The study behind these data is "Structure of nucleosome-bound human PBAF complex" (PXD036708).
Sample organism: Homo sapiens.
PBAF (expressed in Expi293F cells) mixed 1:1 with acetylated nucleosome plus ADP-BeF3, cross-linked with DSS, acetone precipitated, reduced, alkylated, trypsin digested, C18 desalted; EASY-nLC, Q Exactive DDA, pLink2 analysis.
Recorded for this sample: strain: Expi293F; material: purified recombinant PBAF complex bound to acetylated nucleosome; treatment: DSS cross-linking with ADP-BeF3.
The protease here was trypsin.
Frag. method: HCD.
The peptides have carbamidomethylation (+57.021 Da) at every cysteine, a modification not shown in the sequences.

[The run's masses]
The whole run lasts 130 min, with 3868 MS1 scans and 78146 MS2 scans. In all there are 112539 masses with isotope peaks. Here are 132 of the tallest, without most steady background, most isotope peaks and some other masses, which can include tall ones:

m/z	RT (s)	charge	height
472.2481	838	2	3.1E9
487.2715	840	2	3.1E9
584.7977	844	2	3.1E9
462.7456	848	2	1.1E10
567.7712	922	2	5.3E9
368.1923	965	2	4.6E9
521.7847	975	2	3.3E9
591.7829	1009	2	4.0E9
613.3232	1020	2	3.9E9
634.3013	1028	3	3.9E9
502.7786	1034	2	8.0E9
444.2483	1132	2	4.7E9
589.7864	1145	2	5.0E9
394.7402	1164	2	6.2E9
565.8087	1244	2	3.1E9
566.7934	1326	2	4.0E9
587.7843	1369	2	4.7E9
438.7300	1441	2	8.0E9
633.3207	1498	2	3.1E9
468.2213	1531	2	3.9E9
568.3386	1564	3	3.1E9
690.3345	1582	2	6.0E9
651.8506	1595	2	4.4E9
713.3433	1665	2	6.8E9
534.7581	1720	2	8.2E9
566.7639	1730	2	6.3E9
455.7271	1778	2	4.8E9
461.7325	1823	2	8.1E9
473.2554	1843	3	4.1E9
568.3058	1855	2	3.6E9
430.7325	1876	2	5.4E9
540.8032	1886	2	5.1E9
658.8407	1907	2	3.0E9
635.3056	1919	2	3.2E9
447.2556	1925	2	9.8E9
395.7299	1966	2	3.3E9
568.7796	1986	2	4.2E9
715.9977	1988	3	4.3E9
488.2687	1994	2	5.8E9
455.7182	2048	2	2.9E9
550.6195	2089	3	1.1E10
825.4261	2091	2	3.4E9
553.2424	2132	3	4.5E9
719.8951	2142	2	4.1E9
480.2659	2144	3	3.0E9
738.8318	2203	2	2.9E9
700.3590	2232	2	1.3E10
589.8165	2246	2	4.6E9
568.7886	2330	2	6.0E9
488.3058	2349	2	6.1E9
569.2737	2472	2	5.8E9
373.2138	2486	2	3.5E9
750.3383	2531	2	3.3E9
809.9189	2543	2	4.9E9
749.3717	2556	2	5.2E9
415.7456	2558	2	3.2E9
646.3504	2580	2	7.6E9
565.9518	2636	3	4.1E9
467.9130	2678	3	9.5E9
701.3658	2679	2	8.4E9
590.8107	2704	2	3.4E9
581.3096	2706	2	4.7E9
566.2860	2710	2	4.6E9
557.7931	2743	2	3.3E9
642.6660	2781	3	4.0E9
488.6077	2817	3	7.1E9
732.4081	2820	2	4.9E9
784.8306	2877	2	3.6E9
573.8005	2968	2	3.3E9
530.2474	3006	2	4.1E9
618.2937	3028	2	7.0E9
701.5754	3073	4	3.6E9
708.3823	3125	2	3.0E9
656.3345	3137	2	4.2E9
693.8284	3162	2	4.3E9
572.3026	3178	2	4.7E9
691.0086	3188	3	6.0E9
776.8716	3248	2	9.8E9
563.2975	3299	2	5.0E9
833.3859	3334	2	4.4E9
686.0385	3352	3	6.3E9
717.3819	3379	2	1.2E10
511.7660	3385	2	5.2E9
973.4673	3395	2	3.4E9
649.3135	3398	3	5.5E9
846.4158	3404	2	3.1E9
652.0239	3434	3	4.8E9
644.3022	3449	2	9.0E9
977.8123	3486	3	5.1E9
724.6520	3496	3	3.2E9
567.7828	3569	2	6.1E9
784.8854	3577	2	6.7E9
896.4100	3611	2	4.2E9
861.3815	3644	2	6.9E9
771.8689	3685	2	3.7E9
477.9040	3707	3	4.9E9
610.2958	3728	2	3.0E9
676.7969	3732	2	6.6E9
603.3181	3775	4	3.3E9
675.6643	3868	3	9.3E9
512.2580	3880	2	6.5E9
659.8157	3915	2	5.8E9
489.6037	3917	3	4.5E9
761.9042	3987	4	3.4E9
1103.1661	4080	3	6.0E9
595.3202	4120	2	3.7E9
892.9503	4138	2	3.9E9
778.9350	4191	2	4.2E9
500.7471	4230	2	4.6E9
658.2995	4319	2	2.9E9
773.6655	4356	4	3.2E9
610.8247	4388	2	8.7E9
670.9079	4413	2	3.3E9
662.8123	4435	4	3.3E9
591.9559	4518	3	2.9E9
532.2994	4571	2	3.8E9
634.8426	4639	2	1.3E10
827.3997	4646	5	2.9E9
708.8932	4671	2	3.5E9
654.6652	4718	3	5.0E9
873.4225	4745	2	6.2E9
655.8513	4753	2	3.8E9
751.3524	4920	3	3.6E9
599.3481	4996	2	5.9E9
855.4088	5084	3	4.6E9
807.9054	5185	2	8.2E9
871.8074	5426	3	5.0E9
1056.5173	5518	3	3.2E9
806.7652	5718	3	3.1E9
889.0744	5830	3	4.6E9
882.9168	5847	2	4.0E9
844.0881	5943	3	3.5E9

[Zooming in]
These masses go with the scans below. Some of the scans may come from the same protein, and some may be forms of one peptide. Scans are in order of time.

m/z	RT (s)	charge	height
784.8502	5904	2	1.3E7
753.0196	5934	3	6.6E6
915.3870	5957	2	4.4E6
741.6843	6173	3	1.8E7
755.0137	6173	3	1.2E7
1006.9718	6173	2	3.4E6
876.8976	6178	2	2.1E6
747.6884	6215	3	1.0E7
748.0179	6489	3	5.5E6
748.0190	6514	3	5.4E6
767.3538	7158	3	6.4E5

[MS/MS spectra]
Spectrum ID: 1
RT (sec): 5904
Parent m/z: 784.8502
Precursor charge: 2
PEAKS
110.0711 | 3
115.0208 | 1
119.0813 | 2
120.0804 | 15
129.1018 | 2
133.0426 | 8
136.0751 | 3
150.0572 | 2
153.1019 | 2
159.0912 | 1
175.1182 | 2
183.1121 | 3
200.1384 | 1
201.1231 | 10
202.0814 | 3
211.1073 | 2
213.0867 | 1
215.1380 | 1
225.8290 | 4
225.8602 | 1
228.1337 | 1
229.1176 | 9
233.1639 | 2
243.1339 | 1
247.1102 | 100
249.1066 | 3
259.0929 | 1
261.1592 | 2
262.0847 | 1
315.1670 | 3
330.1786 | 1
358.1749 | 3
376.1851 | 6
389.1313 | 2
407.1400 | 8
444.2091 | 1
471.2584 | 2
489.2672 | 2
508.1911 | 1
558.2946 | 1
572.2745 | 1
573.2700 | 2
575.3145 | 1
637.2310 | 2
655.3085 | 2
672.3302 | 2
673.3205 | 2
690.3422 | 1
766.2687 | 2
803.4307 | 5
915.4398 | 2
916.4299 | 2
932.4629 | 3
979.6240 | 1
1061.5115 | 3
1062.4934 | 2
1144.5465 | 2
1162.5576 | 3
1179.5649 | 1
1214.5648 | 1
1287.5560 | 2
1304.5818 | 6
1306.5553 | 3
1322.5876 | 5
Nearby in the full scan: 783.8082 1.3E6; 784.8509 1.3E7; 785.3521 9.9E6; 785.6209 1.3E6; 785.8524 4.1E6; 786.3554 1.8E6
Match: EVFLSNLEETCPM
Confidence: firm, 99%
Protein: Protein polybromo-1 (PBRM1, Q86U86)
Explained peaks:
150.0572 → y1
247.1102 → y2
407.1400 → y3
508.1911 → y4
637.2310 → y5
766.2687 → y6
229.1176 → b2
376.1851 → b3
489.2672 → b4
690.3422 → b6
803.4307 → b7
932.4629 → b8
1061.5115 → b9
1162.5576 → b10
1322.5876 → b11
389.1313 → y3-H2O
211.1073 → b2-H2O
358.1749 → b3-H2O
471.2584 → b4-H2O
558.2946 → b5-H2O
672.3302 → b6-H2O
673.3205 → b6-NH3
915.4398 → b8-NH3
1144.5465 → b10-H2O
1304.5818 → b11-H2O
201.1231 → a2
200.1384 → internal NL-CO
202.0814 → internal SN
215.1380 → internal LE-CO
228.1337 → internal NL
233.1639 → internal FL-CO
243.1339 → internal LE
259.0929 → internal EE
261.1592 → internal FL
262.0847 → internal TC
315.1670 → internal LSN
444.2091 → internal SNLE
120.0804 → imm. F
133.0426 → imm. C(cam)

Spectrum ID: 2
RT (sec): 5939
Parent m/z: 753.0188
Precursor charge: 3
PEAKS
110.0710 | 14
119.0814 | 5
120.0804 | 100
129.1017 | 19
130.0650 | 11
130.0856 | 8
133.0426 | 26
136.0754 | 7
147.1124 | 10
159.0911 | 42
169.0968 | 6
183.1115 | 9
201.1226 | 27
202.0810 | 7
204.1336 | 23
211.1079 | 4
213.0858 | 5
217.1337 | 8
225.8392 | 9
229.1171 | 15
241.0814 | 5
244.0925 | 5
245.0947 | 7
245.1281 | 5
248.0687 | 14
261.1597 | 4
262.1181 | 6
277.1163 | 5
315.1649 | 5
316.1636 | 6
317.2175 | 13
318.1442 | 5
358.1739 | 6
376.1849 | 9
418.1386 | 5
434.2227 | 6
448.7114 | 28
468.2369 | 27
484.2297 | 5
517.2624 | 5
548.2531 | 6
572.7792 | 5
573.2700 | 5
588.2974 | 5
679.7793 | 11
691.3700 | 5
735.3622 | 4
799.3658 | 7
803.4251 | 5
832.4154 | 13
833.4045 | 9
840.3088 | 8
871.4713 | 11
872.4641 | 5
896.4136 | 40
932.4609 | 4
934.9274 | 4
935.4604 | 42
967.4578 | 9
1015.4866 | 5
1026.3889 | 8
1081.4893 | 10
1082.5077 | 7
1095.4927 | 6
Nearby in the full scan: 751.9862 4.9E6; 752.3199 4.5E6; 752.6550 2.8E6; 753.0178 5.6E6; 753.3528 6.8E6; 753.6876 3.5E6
Relative to scan 1, this peptide measures about 688.35 Da heavier. Shared peaks include that scan's b2, b3, b7 and b8. Moved by the same mass: scan 1's y2 to 935.4604 (y8 here), y3 to 1095.4927 (y9 here).
Match: EVFLSNLEETCPM(ox)TCILGK
Confidence: firm, 99%
Protein: Protein polybromo-1 (PBRM1, Q86U86)
Explained peaks:
147.1124 → y1
204.1336 → y2
317.2175 → y3
691.3700 → y6
935.4604 → y8
468.2369 → y8++
1095.4927 → y9
548.2531 → y9++
229.1171 → b2
376.1849 → b3
803.4251 → b7
932.4609 → b8
129.1017 → y1-H2O
130.0856 → y1-NH3
871.4713 → y8-CH4SO
211.1079 → b2-H2O
358.1739 → b3-H2O
201.1226 → a2
202.0810 → internal SN
245.0947 → internal PM(ox)
261.1597 → internal FL
315.1649 → internal LSN
120.0804 → imm. F
133.0426 → imm. C(cam)
Probable second peptide in the scan: SCSTFEQWFNAPFAM(ox)TGEK, 3+, precursor 751.99. Ions: b2 248.0687, y4 434.2227, y7 799.3658, y8 896.4136, b8 1026.3889, y10 1081.4893

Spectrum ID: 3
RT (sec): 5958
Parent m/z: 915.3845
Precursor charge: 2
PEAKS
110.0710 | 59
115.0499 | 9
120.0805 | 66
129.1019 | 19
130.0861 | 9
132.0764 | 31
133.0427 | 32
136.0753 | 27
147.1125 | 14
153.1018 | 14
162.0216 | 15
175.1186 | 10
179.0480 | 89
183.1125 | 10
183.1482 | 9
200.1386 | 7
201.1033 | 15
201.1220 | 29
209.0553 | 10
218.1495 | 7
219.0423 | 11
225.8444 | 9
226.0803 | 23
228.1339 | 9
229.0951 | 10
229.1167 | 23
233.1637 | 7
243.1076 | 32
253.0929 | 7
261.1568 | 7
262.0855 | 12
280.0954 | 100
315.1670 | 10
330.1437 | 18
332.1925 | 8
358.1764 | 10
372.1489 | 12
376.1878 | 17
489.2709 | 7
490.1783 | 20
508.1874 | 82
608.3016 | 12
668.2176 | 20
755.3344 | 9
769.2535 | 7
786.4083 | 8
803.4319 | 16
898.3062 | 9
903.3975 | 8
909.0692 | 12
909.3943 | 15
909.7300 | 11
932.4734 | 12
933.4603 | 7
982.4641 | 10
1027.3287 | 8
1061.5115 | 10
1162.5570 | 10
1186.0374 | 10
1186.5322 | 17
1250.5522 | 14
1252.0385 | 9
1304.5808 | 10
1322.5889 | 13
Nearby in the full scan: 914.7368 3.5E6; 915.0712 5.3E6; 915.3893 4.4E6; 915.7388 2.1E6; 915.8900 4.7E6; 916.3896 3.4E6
Relative to scan 1, this peptide measures about 261.07 Da heavier. Shared peaks include scan 1's b2, b3, b4, b7, b8, b9, b10 and b11. Shifted by that mass: that scan's y2 to 508.1874 (y4 here), y3 to 668.2176 (y5 here), y5 to 898.3062 (y7 here).
Match: EVFLSNLEETCPMTC
Confidence: firm, 99%
Protein: Protein polybromo-1 (PBRM1, Q86U86)
Explained peaks:
179.0480 → y1
280.0954 → y2
508.1874 → y4
668.2176 → y5
898.3062 → y7
229.1167 → b2
376.1878 → b3
489.2709 → b4
803.4319 → b7
932.4734 → b8
1061.5115 → b9
1162.5570 → b10
1322.5889 → b11
262.0855 → y2-H2O
490.1783 → y4-H2O
358.1764 → b3-H2O
786.4083 → b7-NH3
1304.5808 → b11-H2O
201.1220 → a2
200.1386 → internal NL-CO
228.1339 → internal NL
233.1637 → internal FL-CO
261.1568 → internal FL
315.1670 → internal LSN
120.0805 → imm. F
133.0427 → imm. C(cam)

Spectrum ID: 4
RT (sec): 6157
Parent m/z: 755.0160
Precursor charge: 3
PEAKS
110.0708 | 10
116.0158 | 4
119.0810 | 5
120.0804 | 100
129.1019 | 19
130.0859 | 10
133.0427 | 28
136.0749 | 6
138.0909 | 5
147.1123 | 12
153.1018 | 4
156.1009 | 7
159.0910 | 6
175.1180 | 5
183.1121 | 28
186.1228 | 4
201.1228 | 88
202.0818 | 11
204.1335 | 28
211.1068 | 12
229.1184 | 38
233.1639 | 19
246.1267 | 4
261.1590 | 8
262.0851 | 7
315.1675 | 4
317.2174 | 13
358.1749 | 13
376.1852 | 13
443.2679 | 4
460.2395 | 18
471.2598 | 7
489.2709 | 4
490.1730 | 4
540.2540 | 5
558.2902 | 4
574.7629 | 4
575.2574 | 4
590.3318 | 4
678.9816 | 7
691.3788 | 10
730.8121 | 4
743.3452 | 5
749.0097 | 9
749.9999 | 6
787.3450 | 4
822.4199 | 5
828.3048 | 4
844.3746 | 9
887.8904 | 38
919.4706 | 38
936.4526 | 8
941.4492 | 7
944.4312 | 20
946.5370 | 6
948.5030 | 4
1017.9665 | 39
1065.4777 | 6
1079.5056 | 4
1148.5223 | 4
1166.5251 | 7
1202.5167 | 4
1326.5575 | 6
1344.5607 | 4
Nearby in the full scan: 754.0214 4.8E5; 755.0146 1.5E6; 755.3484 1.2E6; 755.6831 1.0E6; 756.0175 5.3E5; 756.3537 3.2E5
Relative to scan 2, this peptide measures about 5.99 Da heavier. Shared peaks include that scan's b2, b3, y1, y2, y3 and y6.
Match: EVFLSNLEETCPMTCILGK with a sodium ion in place of a proton (+21.982 Da); the site is not settled
Confidence: good, 90%
Protein: Protein polybromo-1 (PBRM1, Q86U86)
Explained peaks:
147.1123 → y1
204.1335 → y2
317.2174 → y3
590.3318 → y5
691.3788 → y6
822.4199 → y7
919.4706 → y8
460.2395 → y8++
1079.5056 → y9
540.2540 → y9++
730.8121 → y12++
844.3746 → y14++
887.8904 → y15++
944.4312 → y16++
1017.9665 → y17++
678.9816 → y17+++
229.1184 → b2
376.1852 → b3
489.2709 → b4
1344.5607 → b11
129.1019 → y1-H2O
130.0859 → y1-NH3
186.1228 → y2-H2O
211.1068 → b2-H2O
358.1749 → b3-H2O
471.2598 → b4-H2O
558.2902 → b5-H2O
1065.4777 → b9-H2O
1166.5251 → b10-H2O
1326.5575 → b11-H2O
201.1228 → a2
749.0097 → prec-H2O+++
202.0818 → internal SN
233.1639 → internal FL-CO
261.1590 → internal FL
262.0851 → internal TC
315.1675 → internal LSN
120.0804 → imm. F
133.0427 → imm. C(cam)

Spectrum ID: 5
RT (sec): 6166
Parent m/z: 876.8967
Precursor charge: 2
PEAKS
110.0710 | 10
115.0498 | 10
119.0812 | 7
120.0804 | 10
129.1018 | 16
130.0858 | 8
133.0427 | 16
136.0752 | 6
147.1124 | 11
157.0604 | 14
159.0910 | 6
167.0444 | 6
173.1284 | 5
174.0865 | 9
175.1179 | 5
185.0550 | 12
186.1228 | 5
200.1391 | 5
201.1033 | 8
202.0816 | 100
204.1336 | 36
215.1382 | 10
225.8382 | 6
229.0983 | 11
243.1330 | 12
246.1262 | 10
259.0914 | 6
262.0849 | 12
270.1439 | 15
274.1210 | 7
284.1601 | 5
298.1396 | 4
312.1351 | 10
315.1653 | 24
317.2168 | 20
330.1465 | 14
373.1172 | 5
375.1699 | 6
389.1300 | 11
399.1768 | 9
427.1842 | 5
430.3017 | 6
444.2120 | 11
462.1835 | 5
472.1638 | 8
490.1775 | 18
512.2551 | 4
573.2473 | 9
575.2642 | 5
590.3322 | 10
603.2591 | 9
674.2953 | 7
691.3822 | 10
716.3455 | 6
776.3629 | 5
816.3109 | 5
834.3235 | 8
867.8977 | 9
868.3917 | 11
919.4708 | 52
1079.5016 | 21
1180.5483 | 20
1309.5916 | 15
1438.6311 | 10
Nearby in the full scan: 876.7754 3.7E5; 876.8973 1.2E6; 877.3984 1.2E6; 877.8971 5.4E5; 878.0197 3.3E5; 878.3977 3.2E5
Relative to scan 2, the neutral mass is about 504.26 Da lighter. Shared peaks include that scan's y1, y2, y3 and y6.
Match: SNLEETCPMTCILGK
Confidence: firm, 99%
Protein: Protein polybromo-1 (PBRM1, Q86U86)
Explained peaks:
147.1124 → y1
204.1336 → y2
317.2168 → y3
430.3017 → y4
590.3322 → y5
691.3822 → y6
919.4708 → y8
1079.5016 → y9
1180.5483 → y10
1309.5916 → y11
1438.6311 → y12
776.3629 → y13++
202.0816 → b2
315.1653 → b3
444.2120 → b4
573.2473 → b5
674.2953 → b6
834.3235 → b7
129.1018 → y1-H2O
130.0858 → y1-NH3
186.1228 → y2-H2O
185.0550 → b2-NH3
298.1396 → b3-NH3
427.1842 → b4-NH3
816.3109 → b7-H2O
174.0865 → a2
867.8977 → prec-H2O++
868.3917 → prec-NH3++
201.1033 → internal PM-CO
215.1382 → internal LE-CO
229.0983 → internal PM
243.1330 → internal LE
246.1262 → internal CI-CO
259.0914 → internal EE
262.0849 → internal TC
274.1210 → internal CI
312.1351 → internal PMT-H2O
330.1465 → internal PMT
375.1699 → internal TCI
389.1300 → internal CPM
490.1775 → internal TCPM
603.2591 → internal PMTCI
716.3455 → internal PMTCIL
133.0427 → imm. C(cam)

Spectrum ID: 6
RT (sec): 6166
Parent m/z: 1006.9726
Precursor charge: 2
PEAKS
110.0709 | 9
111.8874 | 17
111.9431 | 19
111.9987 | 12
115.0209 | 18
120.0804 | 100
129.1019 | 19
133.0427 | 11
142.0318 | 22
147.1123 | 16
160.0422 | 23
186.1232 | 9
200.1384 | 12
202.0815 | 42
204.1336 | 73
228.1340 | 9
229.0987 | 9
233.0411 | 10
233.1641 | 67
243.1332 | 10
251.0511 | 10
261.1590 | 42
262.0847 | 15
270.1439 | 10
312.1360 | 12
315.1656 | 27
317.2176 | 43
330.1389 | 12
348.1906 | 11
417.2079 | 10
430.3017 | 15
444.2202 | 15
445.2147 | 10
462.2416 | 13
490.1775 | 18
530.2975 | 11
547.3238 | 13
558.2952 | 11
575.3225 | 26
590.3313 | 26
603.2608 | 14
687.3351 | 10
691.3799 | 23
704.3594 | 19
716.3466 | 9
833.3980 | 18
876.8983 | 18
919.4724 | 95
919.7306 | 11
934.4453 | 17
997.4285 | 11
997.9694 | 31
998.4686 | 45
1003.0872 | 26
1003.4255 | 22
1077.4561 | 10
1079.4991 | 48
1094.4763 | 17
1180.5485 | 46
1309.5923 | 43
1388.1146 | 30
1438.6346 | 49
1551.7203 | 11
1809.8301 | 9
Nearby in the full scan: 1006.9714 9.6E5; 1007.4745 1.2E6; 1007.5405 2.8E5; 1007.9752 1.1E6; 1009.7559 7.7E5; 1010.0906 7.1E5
Relative to scan 5, this peptide measures about 260.15 Da heavier. The peaks in common include scan 5's y4, y5, y6, y8, y9, y10, y11 and y12. Shifted by that mass: that scan's b3 to 575.3225 (b5 here), b4 to 704.3594 (b6 here), b5 to 833.3980 (b7 here), b6 to 934.4453 (b8 here), b7 to 1094.4763 (b9 here).
Match: FLSNLEETCPMTCILGK
Confidence: firm, 99%
Protein: Protein polybromo-1 (PBRM1, Q86U86)
Explained peaks:
147.1123 → y1
204.1336 → y2
317.2176 → y3
430.3017 → y4
590.3313 → y5
691.3799 → y6
919.4724 → y8
1079.4991 → y9
1180.5485 → y10
1309.5923 → y11
1438.6346 → y12
1551.7203 → y13
876.8983 → y15++
261.1590 → b2
348.1906 → b3
575.3225 → b5
704.3594 → b6
833.3980 → b7
934.4453 → b8
1094.4763 → b9
1809.8301 → b15
129.1019 → y1-H2O
186.1232 → y2-H2O
444.2202 → b4-H2O
558.2952 → b5-NH3
687.3351 → b6-NH3
1077.4561 → b9-NH3
233.1641 → a2
547.3238 → a5
997.9694 → prec-H2O++
998.4686 → prec-NH3++
200.1384 → internal NL-CO
202.0815 → internal SN
228.1340 → internal NL
229.0987 → internal PM
243.1332 → internal LE
262.0847 → internal TC
315.1656 → internal LSN
490.1775 → internal TCPM
603.2608 → internal PMTCI
716.3466 → internal PMTCIL
120.0804 → imm. F
133.0427 → imm. C(cam)

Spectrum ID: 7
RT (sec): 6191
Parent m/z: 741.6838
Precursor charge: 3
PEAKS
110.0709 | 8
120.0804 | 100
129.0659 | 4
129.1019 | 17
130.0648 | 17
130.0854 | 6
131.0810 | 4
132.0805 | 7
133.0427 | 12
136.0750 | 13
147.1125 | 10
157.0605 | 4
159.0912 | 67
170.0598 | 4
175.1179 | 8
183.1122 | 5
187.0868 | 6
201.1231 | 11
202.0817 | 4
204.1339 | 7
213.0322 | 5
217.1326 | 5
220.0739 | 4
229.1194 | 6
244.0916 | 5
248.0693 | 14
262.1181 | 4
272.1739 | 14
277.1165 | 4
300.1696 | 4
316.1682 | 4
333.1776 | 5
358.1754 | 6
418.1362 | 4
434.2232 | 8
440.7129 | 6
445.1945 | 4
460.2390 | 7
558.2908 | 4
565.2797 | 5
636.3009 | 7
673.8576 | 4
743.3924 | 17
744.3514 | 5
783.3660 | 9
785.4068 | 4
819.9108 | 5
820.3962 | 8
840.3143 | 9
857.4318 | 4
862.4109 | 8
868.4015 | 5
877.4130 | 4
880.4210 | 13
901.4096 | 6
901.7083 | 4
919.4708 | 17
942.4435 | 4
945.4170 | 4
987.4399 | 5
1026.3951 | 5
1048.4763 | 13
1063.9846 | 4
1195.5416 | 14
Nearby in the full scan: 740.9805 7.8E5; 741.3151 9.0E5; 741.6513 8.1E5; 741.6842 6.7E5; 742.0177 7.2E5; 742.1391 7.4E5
Match: EVFLSNLEET(-h2o)CPMTCILGK
Confidence: speculative, 15%
Lower-ranked matches: EVFLS(-h2o)NLEETCPMTCILGK, speculative, 5%; EVFLSNLE(-h2o)ETCPMTCILGK, speculative, 5%; EVFLSNLEE(-h2o)TCPMTCILGK, speculative, 5%; none of these, fair, 70%
The peaks do not settle the modification site.
Protein: Protein polybromo-1 (PBRM1, Q86U86), if the peptide is right
Explained peaks (best match):
147.1125 → y1
204.1339 → y2
919.4708 → y8
460.2390 → y8++
229.1194 → b2
129.1019 → y1-H2O
130.0854 → y1-NH3
358.1754 → b3-H2O
558.2908 → b5-H2O
201.1231 → a2
120.0804 → imm. F
133.0427 → imm. C(cam)

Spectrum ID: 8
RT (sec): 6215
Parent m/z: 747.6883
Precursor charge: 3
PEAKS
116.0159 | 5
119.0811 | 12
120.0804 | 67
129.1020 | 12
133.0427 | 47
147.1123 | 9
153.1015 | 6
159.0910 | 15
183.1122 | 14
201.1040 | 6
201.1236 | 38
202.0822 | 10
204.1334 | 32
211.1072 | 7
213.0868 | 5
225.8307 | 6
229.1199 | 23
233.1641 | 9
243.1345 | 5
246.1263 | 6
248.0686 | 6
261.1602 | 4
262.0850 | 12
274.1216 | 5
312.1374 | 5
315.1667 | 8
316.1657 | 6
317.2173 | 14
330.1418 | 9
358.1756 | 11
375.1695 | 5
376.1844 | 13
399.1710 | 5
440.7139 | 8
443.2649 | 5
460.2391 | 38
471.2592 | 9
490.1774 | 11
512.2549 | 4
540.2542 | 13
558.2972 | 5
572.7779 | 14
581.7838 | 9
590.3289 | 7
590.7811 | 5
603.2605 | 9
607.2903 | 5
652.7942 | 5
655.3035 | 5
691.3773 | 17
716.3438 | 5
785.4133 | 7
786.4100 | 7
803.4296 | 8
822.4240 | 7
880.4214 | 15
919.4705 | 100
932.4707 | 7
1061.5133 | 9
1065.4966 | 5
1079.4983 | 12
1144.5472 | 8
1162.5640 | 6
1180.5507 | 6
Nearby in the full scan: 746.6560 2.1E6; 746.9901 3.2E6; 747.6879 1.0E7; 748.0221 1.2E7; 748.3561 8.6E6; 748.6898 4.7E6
Against scan 2, the neutral mass is about 15.99 Da lighter. Recurring here: scan 2's b2, b3, b7, b8, y1, y2, y3 and y6. Moved by the same mass, divided by the ion's charge: scan 2's y8 to 919.4705, y8++ to 460.2391, y9 to 1079.4983, y9++ to 540.2542.
Match: EVFLSNLEETCPMTCILGK
Confidence: firm, 99%
Protein: Protein polybromo-1 (PBRM1, Q86U86)
Explained peaks:
147.1123 → y1
204.1334 → y2
317.2173 → y3
590.3289 → y5
691.3773 → y6
822.4240 → y7
919.4705 → y8
460.2391 → y8++
1079.4983 → y9
540.2542 → y9++
1180.5507 → y10
590.7811 → y10++
655.3035 → y11++
229.1199 → b2
376.1844 → b3
803.4296 → b7
932.4707 → b8
1061.5133 → b9
1162.5640 → b10
129.1020 → y1-H2O
211.1072 → b2-H2O
358.1756 → b3-H2O
471.2592 → b4-H2O
558.2972 → b5-H2O
785.4133 → b7-H2O
786.4100 → b7-NH3
1144.5472 → b10-H2O
201.1236 → a2
202.0822 → internal SN
233.1641 → internal FL-CO
243.1345 → internal LE
246.1263 → internal CI-CO
261.1602 → internal FL
262.0850 → internal TC
274.1216 → internal CI
315.1667 → internal LSN
375.1695 → internal TCI
490.1774 → internal TCPM
603.2605 → internal PMTCI
716.3438 → internal PMTCIL
120.0804 → imm. F
133.0427 → imm. C(cam)

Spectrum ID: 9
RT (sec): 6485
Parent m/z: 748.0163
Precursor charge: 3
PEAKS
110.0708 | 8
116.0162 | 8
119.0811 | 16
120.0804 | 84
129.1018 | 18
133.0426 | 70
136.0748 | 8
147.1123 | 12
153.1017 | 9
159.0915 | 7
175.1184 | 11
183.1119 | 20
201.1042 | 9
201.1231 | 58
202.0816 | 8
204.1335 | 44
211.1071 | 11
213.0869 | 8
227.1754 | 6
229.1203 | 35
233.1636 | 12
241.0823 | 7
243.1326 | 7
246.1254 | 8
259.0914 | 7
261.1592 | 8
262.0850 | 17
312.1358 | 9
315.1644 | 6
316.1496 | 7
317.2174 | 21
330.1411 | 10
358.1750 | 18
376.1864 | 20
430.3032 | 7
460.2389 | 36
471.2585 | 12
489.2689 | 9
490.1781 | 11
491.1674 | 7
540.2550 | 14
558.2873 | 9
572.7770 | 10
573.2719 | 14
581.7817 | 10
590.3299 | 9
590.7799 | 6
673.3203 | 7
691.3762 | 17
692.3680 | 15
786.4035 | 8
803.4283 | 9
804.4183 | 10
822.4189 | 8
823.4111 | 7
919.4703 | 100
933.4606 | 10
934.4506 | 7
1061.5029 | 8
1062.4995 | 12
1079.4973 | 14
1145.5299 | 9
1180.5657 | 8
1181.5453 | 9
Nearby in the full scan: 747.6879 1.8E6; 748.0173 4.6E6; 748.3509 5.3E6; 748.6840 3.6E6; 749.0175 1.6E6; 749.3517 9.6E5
Against scan 8, the neutral mass is about 0.98 Da heavier. The peaks in common include scan 8's y6, y7, y8, y8++, y9, y9++, y10 and y10++. Shifted by that mass: that scan's b7 to 804.4183, b8 to 933.4606, b9 to 1062.4995.
Match: EVFLSN(deam)LEETCPMTCILGK
Confidence: good, 95%
Protein: Protein polybromo-1 (PBRM1, Q86U86)
Explained peaks:
147.1123 → y1
204.1335 → y2
317.2174 → y3
430.3032 → y4
590.3299 → y5
691.3762 → y6
822.4189 → y7
919.4703 → y8
460.2389 → y8++
1079.4973 → y9
540.2550 → y9++
1180.5657 → y10
590.7799 → y10++
229.1203 → b2
376.1864 → b3
489.2689 → b4
804.4183 → b7
933.4606 → b8
1062.4995 → b9
129.1018 → y1-H2O
1061.5029 → y9-H2O
581.7817 → y10-H2O++
211.1071 → b2-H2O
358.1750 → b3-H2O
471.2585 → b4-H2O
558.2873 → b5-H2O
673.3203 → b6-H2O
786.4035 → b7-H2O
1145.5299 → b10-H2O
201.1231 → a2
227.1754 → internal IL
233.1636 → internal FL-CO
241.0823 → internal EE-H2O
243.1326 → internal LE
259.0914 → internal EE
261.1592 → internal FL
262.0850 → internal TC
316.1496 → internal LSN(deam)
490.1781 → internal TCPM
120.0804 → imm. F
133.0426 → imm. C(cam)

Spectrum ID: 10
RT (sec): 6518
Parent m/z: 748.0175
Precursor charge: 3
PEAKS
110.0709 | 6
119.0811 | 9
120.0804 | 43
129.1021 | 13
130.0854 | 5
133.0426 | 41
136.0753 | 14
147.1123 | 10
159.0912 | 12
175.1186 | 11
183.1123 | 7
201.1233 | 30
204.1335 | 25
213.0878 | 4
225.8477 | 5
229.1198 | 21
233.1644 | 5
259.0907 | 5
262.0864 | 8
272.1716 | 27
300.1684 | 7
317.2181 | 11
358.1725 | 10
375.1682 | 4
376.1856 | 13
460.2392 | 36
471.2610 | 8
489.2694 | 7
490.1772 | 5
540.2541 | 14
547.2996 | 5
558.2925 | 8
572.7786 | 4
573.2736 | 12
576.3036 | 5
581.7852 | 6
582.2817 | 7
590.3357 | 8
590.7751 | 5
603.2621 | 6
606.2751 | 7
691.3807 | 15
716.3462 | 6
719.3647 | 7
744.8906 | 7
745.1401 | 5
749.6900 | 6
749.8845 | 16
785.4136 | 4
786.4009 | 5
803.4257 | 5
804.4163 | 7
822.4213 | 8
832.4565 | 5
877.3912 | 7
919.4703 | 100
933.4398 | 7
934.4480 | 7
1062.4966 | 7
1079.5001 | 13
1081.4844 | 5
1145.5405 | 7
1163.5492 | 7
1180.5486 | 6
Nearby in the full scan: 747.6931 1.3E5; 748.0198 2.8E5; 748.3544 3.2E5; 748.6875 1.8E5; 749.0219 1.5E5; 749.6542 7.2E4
Same precursor as scan 9. The peaks in common include scan 9's y6, y7, y8, y8++, y9, y9++, y10 and y10++.
Match: EVFLSN(deam)LEETCPMTCILGK
Confidence: tentative, 60%
Lower-ranked matches: none of these, tentative, 40%
Protein: Protein polybromo-1 (PBRM1, Q86U86), if the peptide is right
Explained peaks:
147.1123 → y1
204.1335 → y2
317.2181 → y3
590.3357 → y5
691.3807 → y6
822.4213 → y7
919.4703 → y8
460.2392 → y8++
1079.5001 → y9
540.2541 → y9++
1180.5486 → y10
590.7751 → y10++
877.3912 → y15++
229.1198 → b2
376.1856 → b3
489.2694 → b4
576.3036 → b5
804.4163 → b7
1062.4966 → b9
1163.5492 → b10
129.1021 → y1-H2O
130.0854 → y1-NH3
358.1725 → b3-H2O
471.2610 → b4-H2O
558.2925 → b5-H2O
786.4009 → b7-H2O
1145.5405 → b10-H2O
201.1233 → a2
259.0907 → internal EE
262.0864 → internal TC
375.1682 → internal TCI
490.1772 → internal TCPM
603.2621 → internal PMTCI
716.3462 → internal PMTCIL
120.0804 → imm. F
133.0426 → imm. C(cam)

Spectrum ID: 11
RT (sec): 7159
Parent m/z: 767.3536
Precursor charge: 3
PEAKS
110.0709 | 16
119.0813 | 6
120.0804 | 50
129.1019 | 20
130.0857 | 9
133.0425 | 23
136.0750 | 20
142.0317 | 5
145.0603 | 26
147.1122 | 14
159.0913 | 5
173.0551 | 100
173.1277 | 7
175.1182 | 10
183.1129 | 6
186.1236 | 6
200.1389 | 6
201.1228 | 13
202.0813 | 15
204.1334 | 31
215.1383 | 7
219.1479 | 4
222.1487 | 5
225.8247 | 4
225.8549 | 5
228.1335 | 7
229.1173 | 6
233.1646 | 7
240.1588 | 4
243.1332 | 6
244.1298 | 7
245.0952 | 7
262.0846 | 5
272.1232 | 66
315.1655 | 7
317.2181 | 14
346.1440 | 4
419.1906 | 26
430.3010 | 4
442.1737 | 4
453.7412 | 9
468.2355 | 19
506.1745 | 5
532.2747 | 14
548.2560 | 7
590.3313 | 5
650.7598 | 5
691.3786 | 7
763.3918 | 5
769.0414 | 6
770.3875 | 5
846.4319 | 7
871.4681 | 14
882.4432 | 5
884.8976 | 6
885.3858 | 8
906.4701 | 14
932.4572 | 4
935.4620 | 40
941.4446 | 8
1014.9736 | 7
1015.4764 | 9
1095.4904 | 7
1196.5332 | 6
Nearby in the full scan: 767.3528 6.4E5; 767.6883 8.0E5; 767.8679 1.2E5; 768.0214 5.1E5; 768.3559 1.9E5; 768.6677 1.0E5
Relative to scan 2, this peptide measures about 43.00 Da heavier. Shared peaks include scan 2's y1, y2, y3, y6, y8, y8++, y9 and y9++. Shifted by that mass: scan 2's b2 to 272.1232, b3 to 419.1906, b7 to 846.4319.
Match: (carb)-EVFLSNLEETCPM(ox)TCILGK
Confidence: good, 90%
Protein: Protein polybromo-1 (PBRM1, Q86U86)
Explained peaks:
147.1122 → y1
204.1334 → y2
317.2181 → y3
430.3010 → y4
590.3313 → y5
691.3786 → y6
935.4620 → y8
468.2355 → y8++
1095.4904 → y9
548.2560 → y9++
1196.5332 → y10
884.8976 → y15++
941.4446 → y16++
1014.9736 → y17++
173.0551 → b1
272.1232 → b2
419.1906 → b3
532.2747 → b4
846.4319 → b7
129.1019 → y1-H2O
130.0857 → y1-NH3
186.1236 → y2-H2O
871.4681 → y8-CH4SO
145.0603 → a1
244.1298 → a2
173.1277 → internal LS-CO
183.1129 → internal LS-H2O
200.1389 → internal NL-CO
201.1228 → internal LS
202.0813 → internal SN
215.1383 → internal LE-CO
228.1335 → internal NL
243.1332 → internal LE
245.0952 → internal PM(ox)
262.0846 → internal TC
315.1655 → internal LSN
346.1440 → internal PM(ox)T
506.1745 → internal TCPM(ox)
120.0804 → imm. F
133.0425 → imm. C(cam)
1015.4764 → y17++ 13C

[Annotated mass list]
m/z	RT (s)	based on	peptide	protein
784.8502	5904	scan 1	EVFLSNLEETCPM	PBRM1
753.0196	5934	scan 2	EVFLSNLEETCPM(ox)TCILGK	PBRM1
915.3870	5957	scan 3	EVFLSNLEETCPMTC	PBRM1
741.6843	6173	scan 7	EVFLSNLEET(-h2o)CPMTCILGK (only a guess)	PBRM1, if the peptide is right
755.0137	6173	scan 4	EVFLSNLEETCPMTCILGK and a sodium ion in place of a proton (+21.982 Da), position not fixed by the fragments	PBRM1
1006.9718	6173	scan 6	FLSNLEETCPMTCILGK	PBRM1
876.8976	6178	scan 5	SNLEETCPMTCILGK	PBRM1
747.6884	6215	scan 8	EVFLSNLEETCPMTCILGK	PBRM1
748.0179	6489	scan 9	EVFLSN(deam)LEETCPMTCILGK	PBRM1
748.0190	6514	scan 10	EVFLSN(deam)LEETCPMTCILGK (uncertain)	PBRM1, if the peptide is right
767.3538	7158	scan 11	(carb)-EVFLSNLEETCPM(ox)TCILGK	PBRM1

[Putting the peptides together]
- Scans 1, 2, 3, 4, 5, 6, 8, 9 and 11: 5 peptides of Protein polybromo-1 (PBRM1, Q86U86). These scans cover residues 1214-1232 of its 1689 residues. Scans 7 and 10 may belong here too.